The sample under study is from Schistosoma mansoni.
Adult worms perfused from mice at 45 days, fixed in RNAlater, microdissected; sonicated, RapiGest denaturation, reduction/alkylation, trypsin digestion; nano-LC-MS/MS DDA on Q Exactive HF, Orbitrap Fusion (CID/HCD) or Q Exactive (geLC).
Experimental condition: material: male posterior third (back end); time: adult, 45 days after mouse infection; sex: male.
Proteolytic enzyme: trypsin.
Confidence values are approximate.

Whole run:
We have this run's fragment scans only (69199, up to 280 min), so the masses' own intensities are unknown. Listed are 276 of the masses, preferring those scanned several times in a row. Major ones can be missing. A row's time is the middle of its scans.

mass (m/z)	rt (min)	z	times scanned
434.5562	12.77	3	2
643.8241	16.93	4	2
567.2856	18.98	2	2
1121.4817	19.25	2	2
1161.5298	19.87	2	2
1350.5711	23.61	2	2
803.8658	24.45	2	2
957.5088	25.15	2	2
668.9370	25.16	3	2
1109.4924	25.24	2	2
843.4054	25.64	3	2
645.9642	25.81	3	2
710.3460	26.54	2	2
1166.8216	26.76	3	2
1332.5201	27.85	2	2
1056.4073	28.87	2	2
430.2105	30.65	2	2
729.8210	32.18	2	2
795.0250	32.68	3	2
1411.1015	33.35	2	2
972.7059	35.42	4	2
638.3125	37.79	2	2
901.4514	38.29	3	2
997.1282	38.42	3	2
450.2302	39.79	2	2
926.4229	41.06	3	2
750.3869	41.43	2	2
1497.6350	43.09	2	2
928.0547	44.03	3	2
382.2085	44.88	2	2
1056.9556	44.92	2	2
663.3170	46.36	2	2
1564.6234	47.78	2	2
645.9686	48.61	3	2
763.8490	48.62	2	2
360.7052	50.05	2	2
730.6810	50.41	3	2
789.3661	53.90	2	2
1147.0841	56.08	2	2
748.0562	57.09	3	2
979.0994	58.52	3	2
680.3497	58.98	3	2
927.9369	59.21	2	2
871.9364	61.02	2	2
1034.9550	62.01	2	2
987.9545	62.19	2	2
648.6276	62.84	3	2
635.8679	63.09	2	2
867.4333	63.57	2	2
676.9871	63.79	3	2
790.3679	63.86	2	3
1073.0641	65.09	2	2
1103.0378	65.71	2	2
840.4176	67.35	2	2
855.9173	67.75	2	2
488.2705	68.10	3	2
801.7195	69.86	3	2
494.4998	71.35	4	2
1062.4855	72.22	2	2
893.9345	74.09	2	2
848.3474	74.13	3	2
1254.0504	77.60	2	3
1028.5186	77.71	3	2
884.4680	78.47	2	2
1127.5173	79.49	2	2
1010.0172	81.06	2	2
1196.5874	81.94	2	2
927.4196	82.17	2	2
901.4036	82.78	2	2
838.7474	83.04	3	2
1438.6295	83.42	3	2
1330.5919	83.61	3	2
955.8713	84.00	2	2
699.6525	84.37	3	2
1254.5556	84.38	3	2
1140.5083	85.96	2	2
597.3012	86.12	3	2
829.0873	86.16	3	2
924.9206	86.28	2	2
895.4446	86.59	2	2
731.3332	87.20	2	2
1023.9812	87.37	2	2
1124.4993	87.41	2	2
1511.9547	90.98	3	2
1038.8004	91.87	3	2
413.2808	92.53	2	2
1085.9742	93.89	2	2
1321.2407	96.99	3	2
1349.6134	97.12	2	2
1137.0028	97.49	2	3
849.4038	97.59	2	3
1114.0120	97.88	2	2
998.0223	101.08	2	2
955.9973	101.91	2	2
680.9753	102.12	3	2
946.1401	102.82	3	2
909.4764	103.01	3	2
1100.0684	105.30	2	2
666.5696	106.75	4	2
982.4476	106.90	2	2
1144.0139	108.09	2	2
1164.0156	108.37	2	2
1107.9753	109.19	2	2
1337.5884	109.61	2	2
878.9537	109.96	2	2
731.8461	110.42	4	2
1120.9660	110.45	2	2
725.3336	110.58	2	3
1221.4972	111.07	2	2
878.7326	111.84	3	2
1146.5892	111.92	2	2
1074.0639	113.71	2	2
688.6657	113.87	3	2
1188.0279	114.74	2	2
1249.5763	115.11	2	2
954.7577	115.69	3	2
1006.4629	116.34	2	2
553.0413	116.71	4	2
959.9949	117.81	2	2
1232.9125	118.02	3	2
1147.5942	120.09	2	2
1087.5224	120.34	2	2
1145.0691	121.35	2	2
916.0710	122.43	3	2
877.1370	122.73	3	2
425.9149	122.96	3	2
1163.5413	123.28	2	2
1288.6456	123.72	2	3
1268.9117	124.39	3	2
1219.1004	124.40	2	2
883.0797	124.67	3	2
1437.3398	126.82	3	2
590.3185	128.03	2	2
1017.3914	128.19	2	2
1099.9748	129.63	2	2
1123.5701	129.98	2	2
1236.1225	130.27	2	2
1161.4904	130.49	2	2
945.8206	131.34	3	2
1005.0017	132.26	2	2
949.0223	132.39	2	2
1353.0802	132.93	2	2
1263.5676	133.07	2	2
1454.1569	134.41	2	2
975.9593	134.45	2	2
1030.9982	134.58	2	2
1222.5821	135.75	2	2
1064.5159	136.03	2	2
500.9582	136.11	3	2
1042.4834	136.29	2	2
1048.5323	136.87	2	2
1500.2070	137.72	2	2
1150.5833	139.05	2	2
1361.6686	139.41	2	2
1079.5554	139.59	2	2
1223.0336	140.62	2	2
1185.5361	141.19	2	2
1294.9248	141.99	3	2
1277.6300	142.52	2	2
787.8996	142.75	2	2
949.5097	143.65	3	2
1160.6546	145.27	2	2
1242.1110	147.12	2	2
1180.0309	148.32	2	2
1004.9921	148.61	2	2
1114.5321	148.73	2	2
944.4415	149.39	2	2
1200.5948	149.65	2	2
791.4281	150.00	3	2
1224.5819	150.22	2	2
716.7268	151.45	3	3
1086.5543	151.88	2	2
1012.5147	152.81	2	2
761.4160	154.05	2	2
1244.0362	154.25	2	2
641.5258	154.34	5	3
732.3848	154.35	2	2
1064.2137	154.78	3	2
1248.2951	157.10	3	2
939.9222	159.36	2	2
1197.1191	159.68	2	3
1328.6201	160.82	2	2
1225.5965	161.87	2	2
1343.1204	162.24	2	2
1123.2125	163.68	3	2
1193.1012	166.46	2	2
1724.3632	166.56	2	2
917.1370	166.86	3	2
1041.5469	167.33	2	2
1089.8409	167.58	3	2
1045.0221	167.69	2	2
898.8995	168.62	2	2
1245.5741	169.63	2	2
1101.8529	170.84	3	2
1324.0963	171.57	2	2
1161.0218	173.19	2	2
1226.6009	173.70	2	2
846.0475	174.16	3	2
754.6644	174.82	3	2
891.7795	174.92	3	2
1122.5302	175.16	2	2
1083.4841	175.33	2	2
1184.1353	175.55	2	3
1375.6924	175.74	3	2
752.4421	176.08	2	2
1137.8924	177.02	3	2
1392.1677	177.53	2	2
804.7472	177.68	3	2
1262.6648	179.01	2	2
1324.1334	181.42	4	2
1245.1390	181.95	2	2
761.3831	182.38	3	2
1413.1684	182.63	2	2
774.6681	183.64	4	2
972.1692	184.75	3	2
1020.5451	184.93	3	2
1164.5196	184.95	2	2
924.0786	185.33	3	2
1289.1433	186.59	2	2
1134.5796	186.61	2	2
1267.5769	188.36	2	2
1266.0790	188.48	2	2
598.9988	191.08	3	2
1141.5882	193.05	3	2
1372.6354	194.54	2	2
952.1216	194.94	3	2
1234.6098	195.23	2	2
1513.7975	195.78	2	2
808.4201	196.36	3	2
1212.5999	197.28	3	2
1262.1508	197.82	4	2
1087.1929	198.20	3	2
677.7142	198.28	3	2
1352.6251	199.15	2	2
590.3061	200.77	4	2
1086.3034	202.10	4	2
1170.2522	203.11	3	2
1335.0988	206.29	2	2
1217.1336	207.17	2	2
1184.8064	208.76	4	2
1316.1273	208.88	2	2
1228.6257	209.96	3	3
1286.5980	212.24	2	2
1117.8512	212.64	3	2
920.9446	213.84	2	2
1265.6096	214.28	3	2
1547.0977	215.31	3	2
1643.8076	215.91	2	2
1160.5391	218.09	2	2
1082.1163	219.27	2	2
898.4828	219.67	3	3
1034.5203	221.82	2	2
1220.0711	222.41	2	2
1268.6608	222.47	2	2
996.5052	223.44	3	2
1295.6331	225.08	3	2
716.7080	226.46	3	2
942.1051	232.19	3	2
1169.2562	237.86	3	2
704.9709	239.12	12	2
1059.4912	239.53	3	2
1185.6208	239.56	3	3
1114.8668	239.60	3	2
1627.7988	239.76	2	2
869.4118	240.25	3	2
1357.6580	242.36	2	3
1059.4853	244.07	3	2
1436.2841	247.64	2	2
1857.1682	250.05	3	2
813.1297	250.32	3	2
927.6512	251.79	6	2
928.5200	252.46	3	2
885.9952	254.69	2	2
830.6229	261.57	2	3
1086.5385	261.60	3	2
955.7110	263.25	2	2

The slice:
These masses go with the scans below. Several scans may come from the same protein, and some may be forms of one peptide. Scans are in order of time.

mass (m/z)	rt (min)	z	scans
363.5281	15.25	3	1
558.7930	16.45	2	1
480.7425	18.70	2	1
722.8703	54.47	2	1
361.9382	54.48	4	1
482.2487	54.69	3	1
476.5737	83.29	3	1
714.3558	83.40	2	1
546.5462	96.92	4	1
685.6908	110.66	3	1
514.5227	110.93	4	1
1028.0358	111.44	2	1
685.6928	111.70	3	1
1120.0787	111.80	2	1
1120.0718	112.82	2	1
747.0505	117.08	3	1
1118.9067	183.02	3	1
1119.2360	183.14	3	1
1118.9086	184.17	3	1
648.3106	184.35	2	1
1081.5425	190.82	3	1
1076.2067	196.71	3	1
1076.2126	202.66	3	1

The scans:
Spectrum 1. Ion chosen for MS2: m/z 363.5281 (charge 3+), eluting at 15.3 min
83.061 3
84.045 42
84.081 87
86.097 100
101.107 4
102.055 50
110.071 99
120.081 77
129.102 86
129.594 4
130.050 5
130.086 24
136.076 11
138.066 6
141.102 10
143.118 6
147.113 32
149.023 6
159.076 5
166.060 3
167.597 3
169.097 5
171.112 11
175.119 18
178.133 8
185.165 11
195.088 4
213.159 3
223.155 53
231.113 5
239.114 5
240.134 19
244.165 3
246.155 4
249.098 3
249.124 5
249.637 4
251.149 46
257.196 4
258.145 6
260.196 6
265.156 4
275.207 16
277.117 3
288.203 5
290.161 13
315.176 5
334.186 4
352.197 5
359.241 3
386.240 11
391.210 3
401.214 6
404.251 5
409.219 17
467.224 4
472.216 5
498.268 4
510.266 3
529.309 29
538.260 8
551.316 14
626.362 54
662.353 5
Fragment annotation:
- 147.11: y1 +K
- 275.21: y2 +K
- 404.25: y3 +E
- 551.32: y4 +F
- 251.15: b2 +HI
- 352.20: b3 +T
- 409.22: b4 +G
- 538.26: b5 +E
- 129.10: y1-H2O
- 130.09: y1-NH3
- 257.20: y2-H2O
- 129.59: y2-NH3++
- 386.24: y3-H2O
- 662.35: y5-H2O
- 334.19: b3-H2O
- 167.60: b3-H2O++
- 391.21: b4-H2O
- 223.16: a2
- 510.27: a5
- 159.08: int TG
- 240.13: int EK-H2O
- 249.12: int EF-CO
- 258.15: int EK
- 277.12: int EF
- 84.05: Imm-E-H2O
- 84.08: Imm-K-NH3
- 86.10: Imm-L/I
- 101.11: Imm-K
- 102.06: Imm-E
- 110.07: Imm-H
- 120.08: Imm-F
Likeliest peptide: HITGEFEKK
Assignment confidence: almost certain
From: GTP-binding nuclear protein (G4V793)

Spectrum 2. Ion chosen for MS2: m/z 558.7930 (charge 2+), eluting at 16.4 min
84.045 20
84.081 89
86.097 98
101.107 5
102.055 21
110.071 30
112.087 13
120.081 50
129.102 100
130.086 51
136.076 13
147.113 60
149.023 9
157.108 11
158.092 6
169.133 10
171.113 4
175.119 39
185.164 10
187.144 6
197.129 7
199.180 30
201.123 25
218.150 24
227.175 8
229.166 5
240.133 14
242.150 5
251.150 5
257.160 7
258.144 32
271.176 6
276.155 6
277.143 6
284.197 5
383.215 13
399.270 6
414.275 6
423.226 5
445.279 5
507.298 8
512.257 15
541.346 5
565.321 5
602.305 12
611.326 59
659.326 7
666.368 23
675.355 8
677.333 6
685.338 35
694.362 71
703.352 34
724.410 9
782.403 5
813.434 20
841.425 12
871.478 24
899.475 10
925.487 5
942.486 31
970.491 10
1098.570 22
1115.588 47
Fragment annotation:
- 147.11: y1 +K
- 276.16: y2 +E
- 423.23: y3 +F
- 565.32: b5
- 694.36: b6 +E
- 841.43: b7 +F
- 129.10: y1-H2O
- 130.09: y1-NH3
- 258.14: y2-H2O
- 277.14: b2-NH3
- 677.33: b6-NH3
- 666.37: a6
- 813.43: a7
- 84.05: Imm-E-H2O
- 84.08: Imm-K-NH3
- 86.10: Imm-L/I
- 101.11: Imm-K
- 102.06: Imm-E
- 110.07: Imm-H
- 112.09: Imm-R-NH3
- 120.08: Imm-F
Likeliest peptide: RHITGEFEK
Assignment confidence: almost certain
From: GTP-binding nuclear protein (G4V793)

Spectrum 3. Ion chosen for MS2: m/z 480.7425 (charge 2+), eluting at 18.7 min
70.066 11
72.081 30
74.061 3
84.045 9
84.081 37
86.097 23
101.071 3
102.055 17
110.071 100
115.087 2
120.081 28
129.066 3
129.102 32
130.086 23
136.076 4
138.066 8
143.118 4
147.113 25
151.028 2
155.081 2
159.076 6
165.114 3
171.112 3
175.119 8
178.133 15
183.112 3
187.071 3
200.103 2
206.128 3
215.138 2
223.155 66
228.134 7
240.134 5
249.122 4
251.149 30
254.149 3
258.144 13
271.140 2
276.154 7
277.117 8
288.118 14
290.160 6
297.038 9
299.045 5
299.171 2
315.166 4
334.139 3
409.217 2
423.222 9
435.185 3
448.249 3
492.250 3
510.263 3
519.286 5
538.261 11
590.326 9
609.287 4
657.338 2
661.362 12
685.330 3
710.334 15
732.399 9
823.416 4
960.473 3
Relative to scan 1, this peptide measures about 128.09 Da lighter. The peaks in common include scan 1's b2, b4, b5 and y1. Moved by the same mass: scan 1's y3 to 276.15 (y2 here), y4 to 423.22 (y3 here).
Fragment annotation:
- 147.11: y1 +K
- 276.15: y2 +E
- 423.22: y3 +F
- 609.29: y5 +GE
- 710.33: y6 +T
- 823.42: y7 +I
- 251.15: b2 +HI
- 409.22: b4 +TG
- 538.26: b5 +E
- 685.33: b6 +F
- 129.10: y1-H2O
- 130.09: y1-NH3
- 258.14: y2-H2O
- 223.16: a2
- 510.26: a5
- 657.34: a6
- 960.47: precursor
- 159.08: int TG
- 187.07: int GE
- 215.14: int IT
- 249.12: int EF-CO
- 277.12: int EF
- 288.12: int TGE
- 334.14: int GEF
- 435.19: int TGEF
- 74.06: Imm-T
- 84.05: Imm-E-H2O
- 84.08: Imm-K-NH3
- 86.10: Imm-L/I
- 102.06: Imm-E
- 110.07: Imm-H
- 120.08: Imm-F
Likeliest peptide: HITGEFEK
Assignment confidence: almost certain
From: GTP-binding nuclear protein (G4V793)
Another precursor seems to contribute: GAVAAAATATR [z=2] - b2 129.07, y1 175.12, b3 228.13, b4 299.17, y4 448.25, y5 519.29, y6 590.33, y7 661.36, y8 732.40

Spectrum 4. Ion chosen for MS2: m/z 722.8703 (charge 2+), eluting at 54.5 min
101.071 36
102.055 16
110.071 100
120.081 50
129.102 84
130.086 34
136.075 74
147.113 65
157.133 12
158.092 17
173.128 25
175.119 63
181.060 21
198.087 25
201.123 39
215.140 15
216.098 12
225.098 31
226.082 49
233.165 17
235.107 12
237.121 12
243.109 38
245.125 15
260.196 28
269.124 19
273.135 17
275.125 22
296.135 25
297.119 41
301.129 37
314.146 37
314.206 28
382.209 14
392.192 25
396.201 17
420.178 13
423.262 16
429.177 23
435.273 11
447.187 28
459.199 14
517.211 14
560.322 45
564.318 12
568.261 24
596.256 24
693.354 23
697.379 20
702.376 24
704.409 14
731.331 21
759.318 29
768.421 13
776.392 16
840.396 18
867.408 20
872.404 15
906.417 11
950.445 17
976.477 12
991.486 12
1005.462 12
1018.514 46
Fragment annotation:
- 147.11: y1 +K
- 260.20: y2 +L
- 423.26: y3 +Y
- 560.32: y4 +H
- 697.38: y5 +H
- 768.42: y6 +A
- 1018.51: y8 +SY
- 243.11: b2 +QN
- 314.15: b3 +A
- 129.10: y1-H2O
- 130.09: y1-NH3
- 225.10: b2-H2O
- 226.08: b2-NH3
- 296.14: b3-H2O
- 297.12: b3-NH3
- 731.33: b7-NH3
- 867.41: b8-H2O
- 1005.46: b9-NH3
- 101.07: a1
- 173.13: int LS-CO
- 201.12: int LS
- 235.11: int YA
- 273.14: int HY-CO
- 275.13: int HH
- 301.13: int HY
- 459.20: int SYAH
- 110.07: Imm-H
- 136.08: Imm-Y
Likeliest peptide: QNALSYAHHYLK
Assignment confidence: almost certain
From: Putative gelsolin (A0A3Q0KUI2)

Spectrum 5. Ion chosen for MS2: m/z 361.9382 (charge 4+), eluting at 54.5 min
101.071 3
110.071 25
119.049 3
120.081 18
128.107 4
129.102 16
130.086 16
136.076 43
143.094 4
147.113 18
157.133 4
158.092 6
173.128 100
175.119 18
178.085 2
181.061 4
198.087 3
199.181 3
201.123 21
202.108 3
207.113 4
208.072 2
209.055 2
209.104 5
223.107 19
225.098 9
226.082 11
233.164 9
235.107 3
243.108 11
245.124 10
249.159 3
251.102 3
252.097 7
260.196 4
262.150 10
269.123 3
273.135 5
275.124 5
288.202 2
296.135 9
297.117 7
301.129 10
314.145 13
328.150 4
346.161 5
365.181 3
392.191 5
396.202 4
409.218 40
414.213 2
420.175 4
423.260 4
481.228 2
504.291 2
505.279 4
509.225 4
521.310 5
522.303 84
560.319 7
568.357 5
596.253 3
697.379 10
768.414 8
The same neutral mass as scan 4, in a different charge state and at about the same time. Recurring here: that scan's b2, b3, y1, y2, y3, y4, y5 and y6.
Fragment annotation:
- 147.11: y1 +K
- 260.20: y2 +L
- 423.26: y3 +Y
- 560.32: y4 +H
- 697.38: y5 +H
- 768.41: y6 +A
- 243.11: b2 +QN
- 314.15: b3 +A
- 129.10: y1-H2O
- 130.09: y1-NH3
- 225.10: b2-H2O
- 226.08: b2-NH3
- 296.14: b3-H2O
- 297.12: b3-NH3
- 409.22: b4-H2O
- 101.07: a1
- 346.16: int AHH
- 414.21: int HYL
- 509.23: int YAHH
- 110.07: Imm-H
- 136.08: Imm-Y
Likeliest peptide: QNALSYAHHYLK
Assignment confidence: almost certain
From: Putative gelsolin (A0A3Q0KUI2)

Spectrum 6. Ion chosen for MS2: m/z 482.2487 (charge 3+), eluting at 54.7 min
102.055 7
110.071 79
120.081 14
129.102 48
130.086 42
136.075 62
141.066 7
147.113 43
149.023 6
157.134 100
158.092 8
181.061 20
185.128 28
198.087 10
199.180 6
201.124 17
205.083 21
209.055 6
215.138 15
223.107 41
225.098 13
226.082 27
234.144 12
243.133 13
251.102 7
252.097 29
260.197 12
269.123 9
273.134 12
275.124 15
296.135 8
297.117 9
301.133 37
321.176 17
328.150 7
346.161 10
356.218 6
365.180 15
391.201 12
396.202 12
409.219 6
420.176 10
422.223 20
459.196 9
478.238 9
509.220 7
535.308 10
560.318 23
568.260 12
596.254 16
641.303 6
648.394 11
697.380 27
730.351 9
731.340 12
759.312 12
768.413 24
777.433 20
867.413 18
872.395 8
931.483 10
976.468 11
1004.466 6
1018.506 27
Same neutral mass as scan 5, in a different charge state and at about the same time. Shared peaks include that scan's y1, y2, y4, y5 and y6.
Fragment annotation:
- 147.11: y1 +K
- 260.20: y2 +L
- 560.32: y4 +HY
- 697.38: y5 +H
- 768.41: y6 +A
- 931.48: y7 +Y
- 1018.51: y8 +S
- 129.10: y1-H2O
- 130.09: y1-NH3
- 225.10: b2-H2O
- 226.08: b2-NH3
- 296.14: b3-H2O
- 297.12: b3-NH3
- 409.22: b4-H2O
- 730.35: b7-H2O
- 731.34: b7-NH3
- 867.41: b8-H2O
- 1004.47: b9-H2O
- 641.30: b11-NH3++
- 346.16: int AHH
- 459.20: int SYAH
- 110.07: Imm-H
- 136.08: Imm-Y
Likeliest peptide: QNALSYAHHYLK
Assignment confidence: almost certain
From: Putative gelsolin (A0A3Q0KUI2)

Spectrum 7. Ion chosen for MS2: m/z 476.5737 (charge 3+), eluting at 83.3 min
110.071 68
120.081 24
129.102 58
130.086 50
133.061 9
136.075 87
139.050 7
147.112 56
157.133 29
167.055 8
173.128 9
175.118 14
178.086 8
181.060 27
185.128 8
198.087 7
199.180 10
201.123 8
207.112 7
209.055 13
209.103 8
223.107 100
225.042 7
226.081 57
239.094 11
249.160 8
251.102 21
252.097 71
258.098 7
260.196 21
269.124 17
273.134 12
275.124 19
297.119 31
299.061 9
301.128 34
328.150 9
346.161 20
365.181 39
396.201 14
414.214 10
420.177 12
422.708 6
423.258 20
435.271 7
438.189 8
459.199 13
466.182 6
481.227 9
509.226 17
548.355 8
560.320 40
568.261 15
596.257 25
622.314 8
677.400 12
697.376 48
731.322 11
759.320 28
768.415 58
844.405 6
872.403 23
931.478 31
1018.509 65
Against scan 5, this peptide measures about 17.02 Da lighter. Recurring here: that scan's y1, y2, y3, y4, y5 and y6. Shifted by that mass: scan 5's b2 to 226.08, b3 to 297.12.
Fragment annotation:
- 147.11: y1 +K
- 260.20: y2 +L
- 423.26: y3 +Y
- 560.32: y4 +H
- 697.38: y5 +H
- 768.42: y6 +A
- 931.48: y7 +Y
- 1018.51: y8 +S
- 226.08: b2 +(-17.03)-QN
- 297.12: b3 +A
- 129.10: y1-H2O
- 130.09: y1-NH3
- 209.06: b2-NH3
- 198.09: a2
- 269.12: a3
- 157.13: int AL-CO
- 173.13: int LS-CO
- 185.13: int AL
- 201.12: int LS
- 209.10: int AH
- 223.11: int SY-CO
- 251.10: int SY
- 273.13: int HY-CO
- 275.12: int HH
- 301.13: int HY
- 346.16: int AHH
- 414.21: int HYL
- 438.19: int HHY
- 459.20: int SYAH
- 509.23: int YAHH
- 110.07: Imm-H
- 136.08: Imm-Y
Likeliest peptide: (-17.03)-QNALSYAHHYLK
Assignment confidence: almost certain
From: Putative gelsolin (A0A3Q0KUI2)

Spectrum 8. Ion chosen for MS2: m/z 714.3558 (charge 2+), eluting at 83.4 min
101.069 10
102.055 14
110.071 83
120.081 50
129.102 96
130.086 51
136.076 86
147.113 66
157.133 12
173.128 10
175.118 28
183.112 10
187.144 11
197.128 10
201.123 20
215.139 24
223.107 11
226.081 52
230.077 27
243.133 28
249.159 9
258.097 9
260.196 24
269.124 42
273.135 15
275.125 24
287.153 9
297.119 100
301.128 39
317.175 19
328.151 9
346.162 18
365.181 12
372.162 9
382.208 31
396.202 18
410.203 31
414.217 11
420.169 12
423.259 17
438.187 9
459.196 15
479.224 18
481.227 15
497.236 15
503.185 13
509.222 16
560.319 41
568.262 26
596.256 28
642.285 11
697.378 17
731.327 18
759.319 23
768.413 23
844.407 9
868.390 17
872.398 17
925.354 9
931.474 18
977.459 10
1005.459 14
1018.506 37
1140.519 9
Same neutral mass as scan 7, in a different charge state and at about the same time. Recurring here: scan 7's y1, y2, y3, y4, y5, y6, y7 and y8.
Fragment annotation:
- 147.11: y1 +K
- 260.20: y2 +L
- 423.26: y3 +Y
- 560.32: y4 +H
- 697.38: y5 +H
- 768.41: y6 +A
- 931.47: y7 +Y
- 1018.51: y8 +S
- 226.08: b2 +(-17.03)-QN
- 297.12: b3 +A
- 410.20: b4 +L
- 497.24: b5 +S
- 731.33: b7 +YA
- 868.39: b8 +H
- 1005.46: b9 +H
- 129.10: y1-H2O
- 130.09: y1-NH3
- 479.22: b5-H2O
- 642.29: b6-H2O
- 269.12: a3
- 382.21: a4
- 977.46: a9
- 173.13: int LS-CO
- 183.11: int LS-H2O
- 201.12: int LS
- 273.14: int HY-CO
- 275.13: int HH
- 301.13: int HY
- 346.16: int AHH
- 438.19: int HHY
- 459.20: int SYAH
- 509.22: int YAHH
- 110.07: Imm-H
- 136.08: Imm-Y
Likeliest peptide: (-17.03)-QNALSYAHHYLK
Assignment confidence: almost certain
From: Putative gelsolin (A0A3Q0KUI2)

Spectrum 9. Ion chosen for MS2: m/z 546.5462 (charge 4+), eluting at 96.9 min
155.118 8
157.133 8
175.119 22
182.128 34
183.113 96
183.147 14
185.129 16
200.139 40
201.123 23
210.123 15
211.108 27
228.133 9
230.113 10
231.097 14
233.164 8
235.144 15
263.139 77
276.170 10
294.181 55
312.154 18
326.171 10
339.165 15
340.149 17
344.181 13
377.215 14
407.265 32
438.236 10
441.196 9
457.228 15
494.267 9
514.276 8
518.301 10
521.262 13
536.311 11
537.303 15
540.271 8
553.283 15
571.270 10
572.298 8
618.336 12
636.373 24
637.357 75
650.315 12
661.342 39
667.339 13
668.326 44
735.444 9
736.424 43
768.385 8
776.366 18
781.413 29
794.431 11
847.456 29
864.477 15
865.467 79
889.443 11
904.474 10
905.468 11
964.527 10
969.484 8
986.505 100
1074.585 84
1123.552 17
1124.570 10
Fragment annotation:
- 175.12: y1 +R
- 276.17: y2 +T
- 377.22: y3 +T
- 514.28: y4 +H
- 661.34: y5 +F
- 776.37: y6 +D
- 889.44: y7 +L
- 986.51: y8 +P
- 1123.55: y9 +H
- 969.48: y8-NH3
- 553.28: y9-H2O++
- 667.34: y11-H2O++
Likeliest peptide: KYVATLGVEVHPLDFHTTR
Assignment confidence: almost certain
From: GTP-binding nuclear protein (G4V793)

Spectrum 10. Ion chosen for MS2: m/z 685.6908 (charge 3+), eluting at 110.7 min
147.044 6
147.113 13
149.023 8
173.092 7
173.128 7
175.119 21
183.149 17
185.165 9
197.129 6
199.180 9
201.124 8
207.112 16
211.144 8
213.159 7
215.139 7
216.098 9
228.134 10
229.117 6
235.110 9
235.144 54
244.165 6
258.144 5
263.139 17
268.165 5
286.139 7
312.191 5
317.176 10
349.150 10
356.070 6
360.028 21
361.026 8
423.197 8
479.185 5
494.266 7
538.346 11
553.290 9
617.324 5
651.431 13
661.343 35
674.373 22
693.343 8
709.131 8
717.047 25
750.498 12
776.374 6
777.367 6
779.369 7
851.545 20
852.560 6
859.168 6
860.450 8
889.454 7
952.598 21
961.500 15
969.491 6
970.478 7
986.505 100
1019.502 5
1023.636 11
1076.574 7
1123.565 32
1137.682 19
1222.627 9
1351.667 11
Against scan 9, this peptide measures about 128.11 Da lighter. Recurring here: that scan's y1, y5, y6, y7, y8 and y9.
Fragment annotation:
- 175.12: y1 +R
- 661.34: y5
- 776.37: y6 +D
- 889.45: y7 +L
- 986.51: y8 +P
- 1123.57: y9 +H
- 1222.63: y10 +V
- 1351.67: y11 +E
- 263.14: b2 +YV
- 235.14: a2
- 286.14: int GVE
Likeliest peptide: YVATLGVEVHPLDFHTTR
Assignment confidence: almost certain
From: GTP-binding nuclear protein (G4V793)

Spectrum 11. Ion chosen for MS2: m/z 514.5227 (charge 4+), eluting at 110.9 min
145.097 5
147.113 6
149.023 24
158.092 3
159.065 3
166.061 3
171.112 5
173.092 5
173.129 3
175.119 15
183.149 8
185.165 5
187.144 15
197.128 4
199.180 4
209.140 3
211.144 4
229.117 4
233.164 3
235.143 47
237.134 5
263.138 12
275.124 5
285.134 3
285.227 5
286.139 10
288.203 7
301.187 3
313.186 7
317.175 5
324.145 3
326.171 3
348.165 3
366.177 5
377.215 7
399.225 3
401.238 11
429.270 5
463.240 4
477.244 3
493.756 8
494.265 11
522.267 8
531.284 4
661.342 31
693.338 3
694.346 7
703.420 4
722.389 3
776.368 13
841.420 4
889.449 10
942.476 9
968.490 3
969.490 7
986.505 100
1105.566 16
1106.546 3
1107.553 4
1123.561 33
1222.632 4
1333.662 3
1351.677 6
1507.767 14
Same neutral mass as scan 10, in a different charge state and at about the same time. Shared peaks include scan 10's y1, y5, y6, y7, y8, y9, y10 and y11.
Fragment annotation:
- 175.12: y1 +R
- 377.22: y3 +TT
- 661.34: y5 +FH
- 776.37: y6 +D
- 889.45: y7 +L
- 986.51: y8 +P
- 493.76: y8++
- 1123.56: y9 +H
- 1222.63: y10 +V
- 1351.68: y11 +E
- 1507.77: y13 +GV
- 263.14: b2 +YV
- 158.09: y1-NH3
- 968.49: y8-H2O
- 1106.55: y9-NH3
- 1333.66: y11-H2O
- 235.14: a2
- 145.10: int AT-CO
- 171.11: int VA
- 173.09: int AT
- 183.15: int PL-CO
- 209.14: int VH-CO
- 211.14: int PL
- 229.12: int VE
- 237.13: int VH
- 285.13: int FH
- 286.14: int GVE
- 326.17: int PLD
- 348.17: int EVH-H2O
- 366.18: int EVH
- 399.23: int LGVE
- 1107.55: y9-NH3 13C
Likeliest peptide: YVATLGVEVHPLDFHTTR
Assignment confidence: almost certain
From: GTP-binding nuclear protein (G4V793)

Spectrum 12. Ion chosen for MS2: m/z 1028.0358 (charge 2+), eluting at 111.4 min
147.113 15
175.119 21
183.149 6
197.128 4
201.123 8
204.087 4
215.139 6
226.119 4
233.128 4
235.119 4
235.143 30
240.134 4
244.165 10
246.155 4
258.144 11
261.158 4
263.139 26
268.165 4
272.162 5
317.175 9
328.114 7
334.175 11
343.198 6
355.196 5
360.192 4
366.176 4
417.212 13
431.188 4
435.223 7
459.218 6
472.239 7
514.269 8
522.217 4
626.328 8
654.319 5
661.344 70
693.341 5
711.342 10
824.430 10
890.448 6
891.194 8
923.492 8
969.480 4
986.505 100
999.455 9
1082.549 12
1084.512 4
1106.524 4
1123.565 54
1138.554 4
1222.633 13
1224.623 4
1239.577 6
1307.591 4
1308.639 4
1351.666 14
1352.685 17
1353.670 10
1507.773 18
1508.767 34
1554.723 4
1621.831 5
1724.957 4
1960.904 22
Same neutral mass as scan 11, at another charge. Recurring here: scan 11's b2, y1, y5, y8, y9, y10, y11 and y13.
Fragment annotation:
- 175.12: y1 +R
- 514.27: y4 +HTT
- 661.34: y5 +F
- 986.51: y8 +PLD
- 1123.57: y9 +H
- 1222.63: y10 +V
- 1351.67: y11 +E
- 1507.77: y13 +GV
- 263.14: b2 +YV
- 334.18: b3 +A
- 435.22: b4 +T
- 890.45: b16++
- 969.48: y8-NH3
- 417.21: b4-H2O
- 235.14: a2
- 197.13: int TL-H2O
- 215.14: int TL
- 235.12: int HP
- 272.16: int VAT
- 343.20: int ATLG
- 366.18: int EVH
- 711.34: int PLDFHT
Likeliest peptide: YVATLGVEVHPLDFHTTR
Assignment confidence: almost certain
From: GTP-binding nuclear protein (G4V793)

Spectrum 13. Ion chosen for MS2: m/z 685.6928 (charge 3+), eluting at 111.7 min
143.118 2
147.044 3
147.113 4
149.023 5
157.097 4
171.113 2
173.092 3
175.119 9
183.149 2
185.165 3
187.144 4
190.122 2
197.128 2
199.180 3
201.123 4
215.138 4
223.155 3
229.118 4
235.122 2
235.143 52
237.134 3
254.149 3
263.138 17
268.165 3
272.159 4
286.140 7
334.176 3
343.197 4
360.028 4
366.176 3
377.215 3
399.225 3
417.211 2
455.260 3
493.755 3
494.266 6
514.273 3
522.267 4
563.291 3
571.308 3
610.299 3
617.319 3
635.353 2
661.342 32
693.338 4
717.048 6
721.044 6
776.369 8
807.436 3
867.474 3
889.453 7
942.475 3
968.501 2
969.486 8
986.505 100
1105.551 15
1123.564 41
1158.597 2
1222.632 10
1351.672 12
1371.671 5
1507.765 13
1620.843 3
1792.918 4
The same neutral mass as scan 12, in a different charge state and at about the same time. Shared peaks include that scan's y1, y4, y5, y8, y9, y10, y11 and y13.
Fragment annotation:
- 175.12: y1 +R
- 377.22: y3 +TT
- 514.27: y4 +H
- 661.34: y5 +F
- 776.37: y6 +D
- 889.45: y7 +L
- 986.51: y8 +P
- 493.76: y8++
- 1123.56: y9 +H
- 1222.63: y10 +V
- 1351.67: y11 +E
- 1507.77: y13 +GV
- 1620.84: y14 +L
- 1792.92: y16 +AT
- 263.14: b2 +YV
- 334.18: b3 +A
- 968.50: y8-H2O
- 969.49: y8-NH3
- 1105.55: y9-H2O
- 417.21: b4-H2O
- 235.14: a2
- 143.12: int VA-CO
- 157.10: int GV
- 171.11: int VA
- 173.09: int AT
- 187.14: int TL-CO
- 197.13: int TL-H2O
- 201.12: int VE-CO
- 215.14: int TL
- 229.12: int VE
- 237.13: int VH
- 254.15: int VAT-H2O
- 272.16: int VAT
- 286.14: int GVE
- 343.20: int ATLG
- 366.18: int EVH
- 399.23: int LGVE
- 610.30: int PLDFH
Likeliest peptide: YVATLGVEVHPLDFHTTR
Assignment confidence: almost certain
From: GTP-binding nuclear protein (G4V793)

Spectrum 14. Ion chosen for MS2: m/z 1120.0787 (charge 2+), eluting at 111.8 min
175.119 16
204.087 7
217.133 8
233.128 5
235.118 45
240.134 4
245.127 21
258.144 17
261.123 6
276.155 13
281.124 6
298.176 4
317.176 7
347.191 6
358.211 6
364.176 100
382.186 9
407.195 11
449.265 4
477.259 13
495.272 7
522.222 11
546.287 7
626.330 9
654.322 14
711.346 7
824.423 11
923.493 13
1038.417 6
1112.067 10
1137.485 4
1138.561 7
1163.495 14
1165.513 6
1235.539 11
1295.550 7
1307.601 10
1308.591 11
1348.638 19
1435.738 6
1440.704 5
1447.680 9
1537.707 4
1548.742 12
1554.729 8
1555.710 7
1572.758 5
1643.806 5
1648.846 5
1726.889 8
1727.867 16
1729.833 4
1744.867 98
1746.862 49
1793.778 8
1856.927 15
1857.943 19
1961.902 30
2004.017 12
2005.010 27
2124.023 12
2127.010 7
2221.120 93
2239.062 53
Fragment annotation:
- 175.12: y1 +R
- 546.29: y4 +ELE
- 1235.54: y11
- 1348.64: y12 +I
- 1447.68: y13 +V
- 1548.74: y14 +T
- 824.42: y15++ +V
- 1744.87: y16 +P
- 1857.94: y17 +I
- 2005.01: y18 +F
- 235.12: b2 +HP
- 382.19: b3 +F
- 495.27: b4 +I
- 1726.89: y16-H2O
- 1727.87: y16-NH3
- 364.18: b3-H2O
- 477.26: b4-H2O
- 217.13: int PF-CO
- 240.13: int IGS-H2O
- 245.13: int PF
- 258.14: int IGS
- 298.18: int PVT
- 358.21: int PFI
Likeliest peptide: HPFIPVTVIGSNQSSEELER
Assignment confidence: highly likely
From: Putative gelsolin (A0A3Q0KUI2)

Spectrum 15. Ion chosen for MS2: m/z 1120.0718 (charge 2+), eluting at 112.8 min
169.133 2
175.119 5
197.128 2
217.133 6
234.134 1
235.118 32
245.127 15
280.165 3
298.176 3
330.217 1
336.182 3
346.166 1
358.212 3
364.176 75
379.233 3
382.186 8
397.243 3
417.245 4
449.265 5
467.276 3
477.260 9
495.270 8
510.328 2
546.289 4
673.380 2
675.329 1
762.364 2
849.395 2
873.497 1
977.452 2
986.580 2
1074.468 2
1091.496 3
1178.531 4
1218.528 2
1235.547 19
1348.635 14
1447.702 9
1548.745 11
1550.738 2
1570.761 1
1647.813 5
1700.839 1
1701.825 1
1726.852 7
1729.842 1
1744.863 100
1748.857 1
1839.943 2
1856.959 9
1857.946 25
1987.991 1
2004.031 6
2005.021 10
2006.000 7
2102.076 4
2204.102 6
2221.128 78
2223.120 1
The same precursor as scan 14. The peaks in common include scan 14's y4, y11, y12, y13, y14, y16, y17 and y18.
Fragment annotation:
- 175.12: y1 +R
- 417.25: y3 +LE
- 546.29: y4 +E
- 675.33: y5 +E
- 762.36: y6 +S
- 849.40: y7 +S
- 977.45: y8 +Q
- 1091.50: y9 +N
- 1178.53: y10 +S
- 1235.55: y11 +G
- 1348.64: y12 +I
- 1447.70: y13 +V
- 1548.75: y14 +T
- 1647.81: y15 +V
- 1744.86: y16 +P
- 1857.95: y17 +I
- 2005.02: y18 +F
- 2102.08: y19 +P
- 235.12: b2 +HP
- 382.19: b3 +F
- 495.27: b4 +I
- 1074.47: y9-NH3
- 1218.53: y11-NH3
- 1726.85: y16-H2O
- 1839.94: y17-H2O
- 1987.99: y18-NH3
- 364.18: b3-H2O
- 477.26: b4-H2O
- 673.38: b6-H2O
- 873.50: b8-H2O
- 986.58: b9-H2O
- 467.28: a4
- 169.13: int PV-CO
- 197.13: int PV
- 217.13: int PF-CO
- 245.13: int PF
- 280.17: int PVT-H2O
- 298.18: int PVT
- 358.21: int PFI
- 397.24: int PVTV
- 510.33: int PVTVI
Likeliest peptide: HPFIPVTVIGSNQSSEELER
Assignment confidence: almost certain
From: Putative gelsolin (A0A3Q0KUI2)

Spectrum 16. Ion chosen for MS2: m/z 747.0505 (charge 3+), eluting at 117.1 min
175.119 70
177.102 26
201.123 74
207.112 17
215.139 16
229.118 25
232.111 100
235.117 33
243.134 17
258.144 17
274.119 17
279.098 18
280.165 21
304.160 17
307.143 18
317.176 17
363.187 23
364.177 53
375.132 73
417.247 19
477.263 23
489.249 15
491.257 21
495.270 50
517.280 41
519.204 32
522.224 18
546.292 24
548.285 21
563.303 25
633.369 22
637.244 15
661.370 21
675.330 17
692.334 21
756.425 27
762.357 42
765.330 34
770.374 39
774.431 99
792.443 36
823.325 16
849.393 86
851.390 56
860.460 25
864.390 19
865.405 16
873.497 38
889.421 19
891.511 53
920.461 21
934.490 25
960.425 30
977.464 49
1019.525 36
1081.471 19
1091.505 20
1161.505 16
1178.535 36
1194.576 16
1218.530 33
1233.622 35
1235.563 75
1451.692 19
The same neutral mass as scan 15, in a different charge state, but 4 min later. The peaks in common include that scan's y4, y5, y6, y7, y8, y9, y10 and y11.
Fragment annotation:
- 175.12: y1 +R
- 304.16: y2 +E
- 417.25: y3 +L
- 546.29: y4 +E
- 675.33: y5 +E
- 762.36: y6 +S
- 849.39: y7 +S
- 977.46: y8 +Q
- 1091.51: y9 +N
- 1178.54: y10 +S
- 1235.56: y11 +G
- 235.12: b2 +HP
- 495.27: b4 +FI
- 792.44: b7 +PVT
- 891.51: b8 +V
- 960.43: y8-NH3
- 1161.51: y10-NH3
- 1218.53: y11-NH3
- 920.46: y17-H2O++
- 364.18: b3-H2O
- 477.26: b4-H2O
- 774.43: b7-H2O
- 873.50: b8-H2O
- 201.12: int VT
- 215.14: int EL-CO
- 243.13: int EL
- 258.14: int IGS
Likeliest peptide: HPFIPVTVIGSNQSSEELER
Assignment confidence: almost certain
From: Putative gelsolin (A0A3Q0KUI2)

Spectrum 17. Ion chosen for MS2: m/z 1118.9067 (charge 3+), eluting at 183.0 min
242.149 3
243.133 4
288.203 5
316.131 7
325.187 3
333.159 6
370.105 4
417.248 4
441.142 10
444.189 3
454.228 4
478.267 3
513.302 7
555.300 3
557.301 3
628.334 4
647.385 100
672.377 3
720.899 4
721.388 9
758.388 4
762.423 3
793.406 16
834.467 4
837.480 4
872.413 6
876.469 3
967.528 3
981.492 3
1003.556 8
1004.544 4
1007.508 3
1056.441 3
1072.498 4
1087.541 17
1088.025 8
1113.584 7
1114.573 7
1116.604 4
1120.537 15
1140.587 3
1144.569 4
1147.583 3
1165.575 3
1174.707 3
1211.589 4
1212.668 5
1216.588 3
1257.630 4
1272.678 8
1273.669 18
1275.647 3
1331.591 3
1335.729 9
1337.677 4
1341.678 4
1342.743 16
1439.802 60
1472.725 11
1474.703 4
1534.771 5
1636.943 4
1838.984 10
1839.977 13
Fragment annotation:
- 647.39: y5
- 762.42: y6 +D
- 1003.56: y8 +QI
- 1342.74: y11 +PEI
- 1439.80: y12 +P
- 1007.51: y17++
- 513.30: b5
- 837.48: b8 +PNL
- 1113.58: b10 +EF
- 557.30: b10++
- 1212.67: b11 +V
- 1341.68: b12 +E
- 1472.73: b13 +M
- 242.15: int IQ
- 243.13: int LE
- 316.13: int PAM(+15.99)
- 325.19: int PNL
- 444.19: int PAM(+15.99)Q
- 454.23: int PNLE
Likeliest peptide: KLVGDPNLEFVEMPAM(+15.99)QPPEIQIDPYLVR
Assignment confidence: about even
Close rivals: KLVGDPNLEFVEM(+15.99)PAMQPPEIQIDPYLVR, less likely
The site of the modification is ambiguous.
From: GTP-binding nuclear protein (G4V793)

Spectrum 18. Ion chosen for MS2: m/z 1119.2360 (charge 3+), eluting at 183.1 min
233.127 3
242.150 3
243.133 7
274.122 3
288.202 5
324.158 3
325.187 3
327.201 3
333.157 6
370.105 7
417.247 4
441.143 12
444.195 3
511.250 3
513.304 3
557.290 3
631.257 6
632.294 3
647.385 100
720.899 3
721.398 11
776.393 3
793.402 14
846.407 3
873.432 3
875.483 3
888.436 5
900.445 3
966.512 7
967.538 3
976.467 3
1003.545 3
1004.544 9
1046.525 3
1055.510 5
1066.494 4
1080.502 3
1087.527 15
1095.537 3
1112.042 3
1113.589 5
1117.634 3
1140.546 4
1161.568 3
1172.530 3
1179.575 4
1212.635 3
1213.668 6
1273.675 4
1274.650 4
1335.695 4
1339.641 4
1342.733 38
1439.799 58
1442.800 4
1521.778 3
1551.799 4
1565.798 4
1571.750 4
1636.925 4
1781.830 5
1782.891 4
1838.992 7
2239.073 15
Fragment annotation:
- 647.39: y5
- 875.48: y7 +ID
- 1003.55: y8 +Q
- 1342.73: y11 +PEI
- 1439.80: y12 +P
- 513.30: b5
- 966.51: b9
- 1113.59: b10 +F
- 557.29: b10++
- 793.40: b14++
- 1055.51: b19++
- 2239.07: b20 +E
- 1046.53: b19-H2O++
- 242.15: int IQ
- 243.13: int LE
- 325.19: int PNL
- 1004.54: y8 13C
Likeliest peptide: KLVGDPNLEFVEM(+15.99)PAMQPPEIQIDPYLVR isolated at M+1
Assignment confidence: about even
Close rivals: KLVGDPNLEFVEM(+15.99)PAMQ(+0.98)PPEIQIDPYLVR, less likely; KLVGDPNLEFVEM(+15.99)PAMQPPEIQ(+0.98)IDPYLVR, less likely
From: GTP-binding nuclear protein (G4V793)

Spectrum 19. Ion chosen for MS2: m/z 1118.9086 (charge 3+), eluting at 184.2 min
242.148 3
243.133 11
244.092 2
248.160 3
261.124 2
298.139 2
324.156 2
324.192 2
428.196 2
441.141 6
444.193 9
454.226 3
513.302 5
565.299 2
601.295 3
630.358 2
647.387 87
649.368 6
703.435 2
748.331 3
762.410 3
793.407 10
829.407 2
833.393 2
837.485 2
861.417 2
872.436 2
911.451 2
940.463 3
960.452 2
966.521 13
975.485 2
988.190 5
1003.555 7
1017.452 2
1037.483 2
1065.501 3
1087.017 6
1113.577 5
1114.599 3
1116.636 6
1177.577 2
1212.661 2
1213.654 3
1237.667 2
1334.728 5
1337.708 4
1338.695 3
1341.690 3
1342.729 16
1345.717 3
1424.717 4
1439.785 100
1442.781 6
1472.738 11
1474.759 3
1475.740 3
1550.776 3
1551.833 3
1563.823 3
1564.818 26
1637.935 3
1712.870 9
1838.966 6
Fragment annotation:
- 647.39: y5
- 324.19: y5++
- 762.41: y6 +D
- 1003.56: y8 +QI
- 1116.64: y9 +I
- 1342.73: y11 +PE
- 1439.79: y12 +P
- 513.30: b5
- 837.49: b8 +PNL
- 966.52: b9 +E
- 1113.58: b10 +F
- 1212.66: b11 +V
- 1341.69: b12 +E
- 1472.74: b13 +M
- 630.36: y5-NH3
- 1475.74: b26-H2O++
- 242.15: int IQ
- 243.13: int LE
- 261.12: int PY
- 324.16: int PPE
- 454.23: int PNLE
- 565.30: int PPEIQ
- 601.30: int PNLEF
- 1213.65: b11 13C
Likeliest peptide: KLVGDPNLEFVEMPAM(+15.99)QPPEIQIDPYLVR
Assignment confidence: highly likely
Close rivals: KLVGDPNLEFVEM(+15.99)PAMQPPEIQIDPYLVR, less likely
The site of the modification is ambiguous.
From: GTP-binding nuclear protein (G4V793)

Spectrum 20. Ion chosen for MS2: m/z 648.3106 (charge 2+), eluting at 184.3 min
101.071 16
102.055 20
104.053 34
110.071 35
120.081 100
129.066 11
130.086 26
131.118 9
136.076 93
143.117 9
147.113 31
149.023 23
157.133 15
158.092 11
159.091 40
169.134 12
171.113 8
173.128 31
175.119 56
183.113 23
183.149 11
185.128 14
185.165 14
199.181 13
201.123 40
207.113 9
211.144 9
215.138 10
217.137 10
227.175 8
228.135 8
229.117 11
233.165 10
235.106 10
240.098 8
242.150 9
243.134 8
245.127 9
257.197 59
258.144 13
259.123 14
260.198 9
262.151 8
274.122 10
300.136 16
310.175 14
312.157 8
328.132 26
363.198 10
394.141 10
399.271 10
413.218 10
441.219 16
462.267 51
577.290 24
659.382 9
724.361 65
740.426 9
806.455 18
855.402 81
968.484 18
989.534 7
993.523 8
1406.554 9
Fragment annotation:
- 175.12: y1 +R
- 262.15: y2 +S
- 363.20: y3 +T
- 462.27: y4 +V
- 577.29: y5 +D
- 724.36: y6 +F
- 855.40: y7 +M
- 968.48: y8 +I
- 328.13: b3 +C(+39.99)AI
- 441.22: b4 +I
- 158.09: y1-NH3
- 245.13: y2-NH3
- 300.14: a3
- 413.22: a4
- 394.14: int MFD
- 104.05: Imm-M
- 120.08: Imm-F
Likeliest peptide: C(+39.99)AIIMFDVTSR
Assignment confidence: more likely than not
From: GTP-binding nuclear protein (G4V793), if the peptide is right

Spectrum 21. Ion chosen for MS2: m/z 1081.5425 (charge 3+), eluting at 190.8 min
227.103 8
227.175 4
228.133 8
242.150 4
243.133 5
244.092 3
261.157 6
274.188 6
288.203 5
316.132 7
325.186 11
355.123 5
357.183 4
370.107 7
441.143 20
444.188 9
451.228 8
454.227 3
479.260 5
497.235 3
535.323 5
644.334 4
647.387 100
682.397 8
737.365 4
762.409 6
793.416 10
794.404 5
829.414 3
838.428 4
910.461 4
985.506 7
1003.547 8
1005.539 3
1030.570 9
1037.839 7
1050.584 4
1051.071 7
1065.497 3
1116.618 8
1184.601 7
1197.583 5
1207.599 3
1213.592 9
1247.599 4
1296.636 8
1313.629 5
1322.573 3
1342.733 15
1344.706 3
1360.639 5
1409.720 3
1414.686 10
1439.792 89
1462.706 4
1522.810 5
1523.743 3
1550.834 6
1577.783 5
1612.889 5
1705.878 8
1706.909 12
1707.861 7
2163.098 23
Against scan 19, this peptide measures about 112.10 Da lighter. The peaks in common include scan 19's y5, y6, y8, y11 and y12. Moved by the same mass: scan 19's b13 to 1360.64 (b12 here).
Fragment annotation:
- 274.19: y2 +VR
- 647.39: y5 +PYL
- 762.41: y6 +D
- 1003.55: y8 +QI
- 1342.73: y11 +PEI
- 1439.79: y12 +P
- 838.43: b8
- 985.51: b9 +F
- 1213.59: b11 +VE
- 1360.64: b12 +M(+15.99)
- 1550.83: y13-NH3
- 1296.64: b12-CH4SO
- 227.10: int PE
- 228.13: int NL
- 242.15: int IQ
- 243.13: int LE
- 316.13: int M(+15.99)PA
- 325.19: int PNL
- 444.19: int PAM(+15.99)Q
- 454.23: int PNLE
Likeliest peptide: LVGDPNLEFVEM(+15.99)PAM(+15.99)QPPEIQIDPYLVR
Assignment confidence: highly likely
From: GTP-binding nuclear protein (G4V793)

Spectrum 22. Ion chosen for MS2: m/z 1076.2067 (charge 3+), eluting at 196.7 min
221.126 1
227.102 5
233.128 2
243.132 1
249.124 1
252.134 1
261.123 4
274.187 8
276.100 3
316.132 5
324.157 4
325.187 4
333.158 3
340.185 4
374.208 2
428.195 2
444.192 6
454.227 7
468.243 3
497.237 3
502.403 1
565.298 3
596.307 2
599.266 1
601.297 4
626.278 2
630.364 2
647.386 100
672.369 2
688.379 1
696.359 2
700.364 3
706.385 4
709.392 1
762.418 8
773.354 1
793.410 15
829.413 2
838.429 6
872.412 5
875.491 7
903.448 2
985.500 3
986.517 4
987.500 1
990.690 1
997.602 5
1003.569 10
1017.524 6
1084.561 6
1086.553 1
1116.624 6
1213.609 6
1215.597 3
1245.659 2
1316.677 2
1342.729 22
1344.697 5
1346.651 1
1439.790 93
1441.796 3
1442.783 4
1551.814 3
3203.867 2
Relative to scan 21, this peptide measures about 16.01 Da lighter. The peaks in common include scan 21's b9, b11, y2, y5, y6, y8, y11 and y12.
Fragment annotation:
- 274.19: y2 +VR
- 647.39: y5 +PYL
- 762.42: y6 +D
- 875.49: y7 +I
- 1003.57: y8 +Q
- 1116.62: y9 +I
- 1342.73: y11 +PE
- 1439.79: y12 +P
- 596.31: b6
- 709.39: b7 +L
- 838.43: b8 +E
- 985.50: b9 +F
- 1084.56: b10 +V
- 1213.61: b11 +E
- 630.36: y5-NH3
- 986.52: y8-NH3
- 227.10: int PE
- 233.13: int PY-CO
- 243.13: int LE
- 261.12: int PY
- 276.10: int M(+15.99)Q
- 316.13: int PAM(+15.99)
- 324.16: int PPE
- 325.19: int PNL
- 340.19: int PEI
- 374.21: int PYL
- 444.19: int PAM(+15.99)Q
- 454.23: int PNLE
- 468.24: int PEIQ
- 565.30: int PPEIQ
- 601.30: int PNLEF
- 696.36: int PEIQID
- 700.36: int PNLEFV
Likeliest peptide: LVGDPNLEFVEMPAM(+15.99)QPPEIQIDPYLVR
Assignment confidence: about even
Close rivals: LVGDPNLEFVEM(+15.99)PAMQPPEIQIDPYLVR, about even
The site of the modification is ambiguous.
From: GTP-binding nuclear protein (G4V793)

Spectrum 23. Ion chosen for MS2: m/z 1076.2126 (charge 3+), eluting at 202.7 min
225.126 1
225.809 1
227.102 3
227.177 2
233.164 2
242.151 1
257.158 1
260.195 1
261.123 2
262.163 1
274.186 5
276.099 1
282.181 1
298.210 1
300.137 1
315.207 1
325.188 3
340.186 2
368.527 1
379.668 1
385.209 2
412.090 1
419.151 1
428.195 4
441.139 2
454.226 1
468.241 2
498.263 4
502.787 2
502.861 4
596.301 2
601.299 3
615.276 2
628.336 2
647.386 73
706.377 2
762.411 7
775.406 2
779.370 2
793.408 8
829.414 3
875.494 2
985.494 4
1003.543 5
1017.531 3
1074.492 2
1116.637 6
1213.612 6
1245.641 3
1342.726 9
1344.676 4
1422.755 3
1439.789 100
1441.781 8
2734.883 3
Fragment annotation:
- 274.19: y2 +VR
- 647.39: y5 +PYL
- 762.41: y6 +D
- 875.49: y7 +I
- 1003.54: y8 +Q
- 1116.64: y9 +I
- 1342.73: y11 +PE
- 1439.79: y12 +P
- 385.21: b4
- 596.30: b6 +PN
- 985.49: b9 +LEF
- 1213.61: b11 +VE
- 257.16: y2-NH3
- 1422.76: y12-NH3
- 227.10: int PE
- 242.15: int IQ
- 261.12: int PY
- 300.14: int PAM
- 325.19: int PNL
- 340.19: int PEI
- 428.20: int PAMQ
- 454.23: int PNLE
- 468.24: int PEIQ
- 601.30: int PNLEF
Likeliest peptide: LVGDPNLEFVEM(+15.99)PAMQPPEIQIDPYLVR
Assignment confidence: about even
Close rivals: LVGDPNLEFVEMPAM(+15.99)QPPEIQIDPYLVR, about even
The site of the modification is ambiguous.
From: GTP-binding nuclear protein (G4V793)

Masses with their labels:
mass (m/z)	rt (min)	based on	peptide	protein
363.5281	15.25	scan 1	HITGEFEKK	GTP-binding nuclear protein (G4V793)
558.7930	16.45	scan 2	RHITGEFEK	GTP-binding nuclear protein (G4V793)
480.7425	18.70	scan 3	HITGEFEK	GTP-binding nuclear protein (G4V793)
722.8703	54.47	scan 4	QNALSYAHHYLK	Putative gelsolin (A0A3Q0KUI2)
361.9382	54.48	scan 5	QNALSYAHHYLK	Putative gelsolin (A0A3Q0KUI2)
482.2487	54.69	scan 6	QNALSYAHHYLK	Putative gelsolin (A0A3Q0KUI2)
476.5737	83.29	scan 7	(-17.03)-QNALSYAHHYLK	Putative gelsolin (A0A3Q0KUI2)
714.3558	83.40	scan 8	(-17.03)-QNALSYAHHYLK	Putative gelsolin (A0A3Q0KUI2)
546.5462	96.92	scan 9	KYVATLGVEVHPLDFHTTR	GTP-binding nuclear protein (G4V793)
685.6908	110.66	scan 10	YVATLGVEVHPLDFHTTR	GTP-binding nuclear protein (G4V793)
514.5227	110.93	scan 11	YVATLGVEVHPLDFHTTR	GTP-binding nuclear protein (G4V793)
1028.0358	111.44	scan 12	YVATLGVEVHPLDFHTTR	GTP-binding nuclear protein (G4V793)
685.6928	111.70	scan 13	YVATLGVEVHPLDFHTTR	GTP-binding nuclear protein (G4V793)
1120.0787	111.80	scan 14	HPFIPVTVIGSNQSSEELER	Putative gelsolin (A0A3Q0KUI2)
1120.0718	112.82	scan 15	HPFIPVTVIGSNQSSEELER	Putative gelsolin (A0A3Q0KUI2)
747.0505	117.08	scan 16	HPFIPVTVIGSNQSSEELER	Putative gelsolin (A0A3Q0KUI2)
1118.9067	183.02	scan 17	KLVGDPNLEFVEMPAM(+15.99)QPPEIQIDPYLVR (site uncertain)	GTP-binding nuclear protein (G4V793)
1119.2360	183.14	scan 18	KLVGDPNLEFVEM(+15.99)PAMQPPEIQIDPYLVR isolated at M+1 (modification uncertain)	GTP-binding nuclear protein (G4V793)
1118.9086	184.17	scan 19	KLVGDPNLEFVEMPAM(+15.99)QPPEIQIDPYLVR (site uncertain)	GTP-binding nuclear protein (G4V793)
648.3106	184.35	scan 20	C(+39.99)AIIMFDVTSR (uncertain)	GTP-binding nuclear protein (G4V793), if the peptide is right
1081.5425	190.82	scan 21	LVGDPNLEFVEM(+15.99)PAM(+15.99)QPPEIQIDPYLVR	GTP-binding nuclear protein (G4V793)
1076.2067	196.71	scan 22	LVGDPNLEFVEMPAM(+15.99)QPPEIQIDPYLVR (site uncertain)	GTP-binding nuclear protein (G4V793)
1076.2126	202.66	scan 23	LVGDPNLEFVEM(+15.99)PAMQPPEIQIDPYLVR (site uncertain)	GTP-binding nuclear protein (G4V793)

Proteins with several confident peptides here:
- Scans 1, 2, 3, 9, 10, 11, 12, 13, 17, 18, 19, 21, 22 and 23: 7 peptides of GTP-binding nuclear protein (G4V793). These scans cover residues 28-55 and 166-194 of its 216 residues. Scan 20 may belong here too.
- Scans 4, 5, 6, 7, 8, 14, 15 and 16: 2 peptides of Putative gelsolin (A0A3Q0KUI2). These scans cover residues 327-338 and 342-361 of its 373 residues.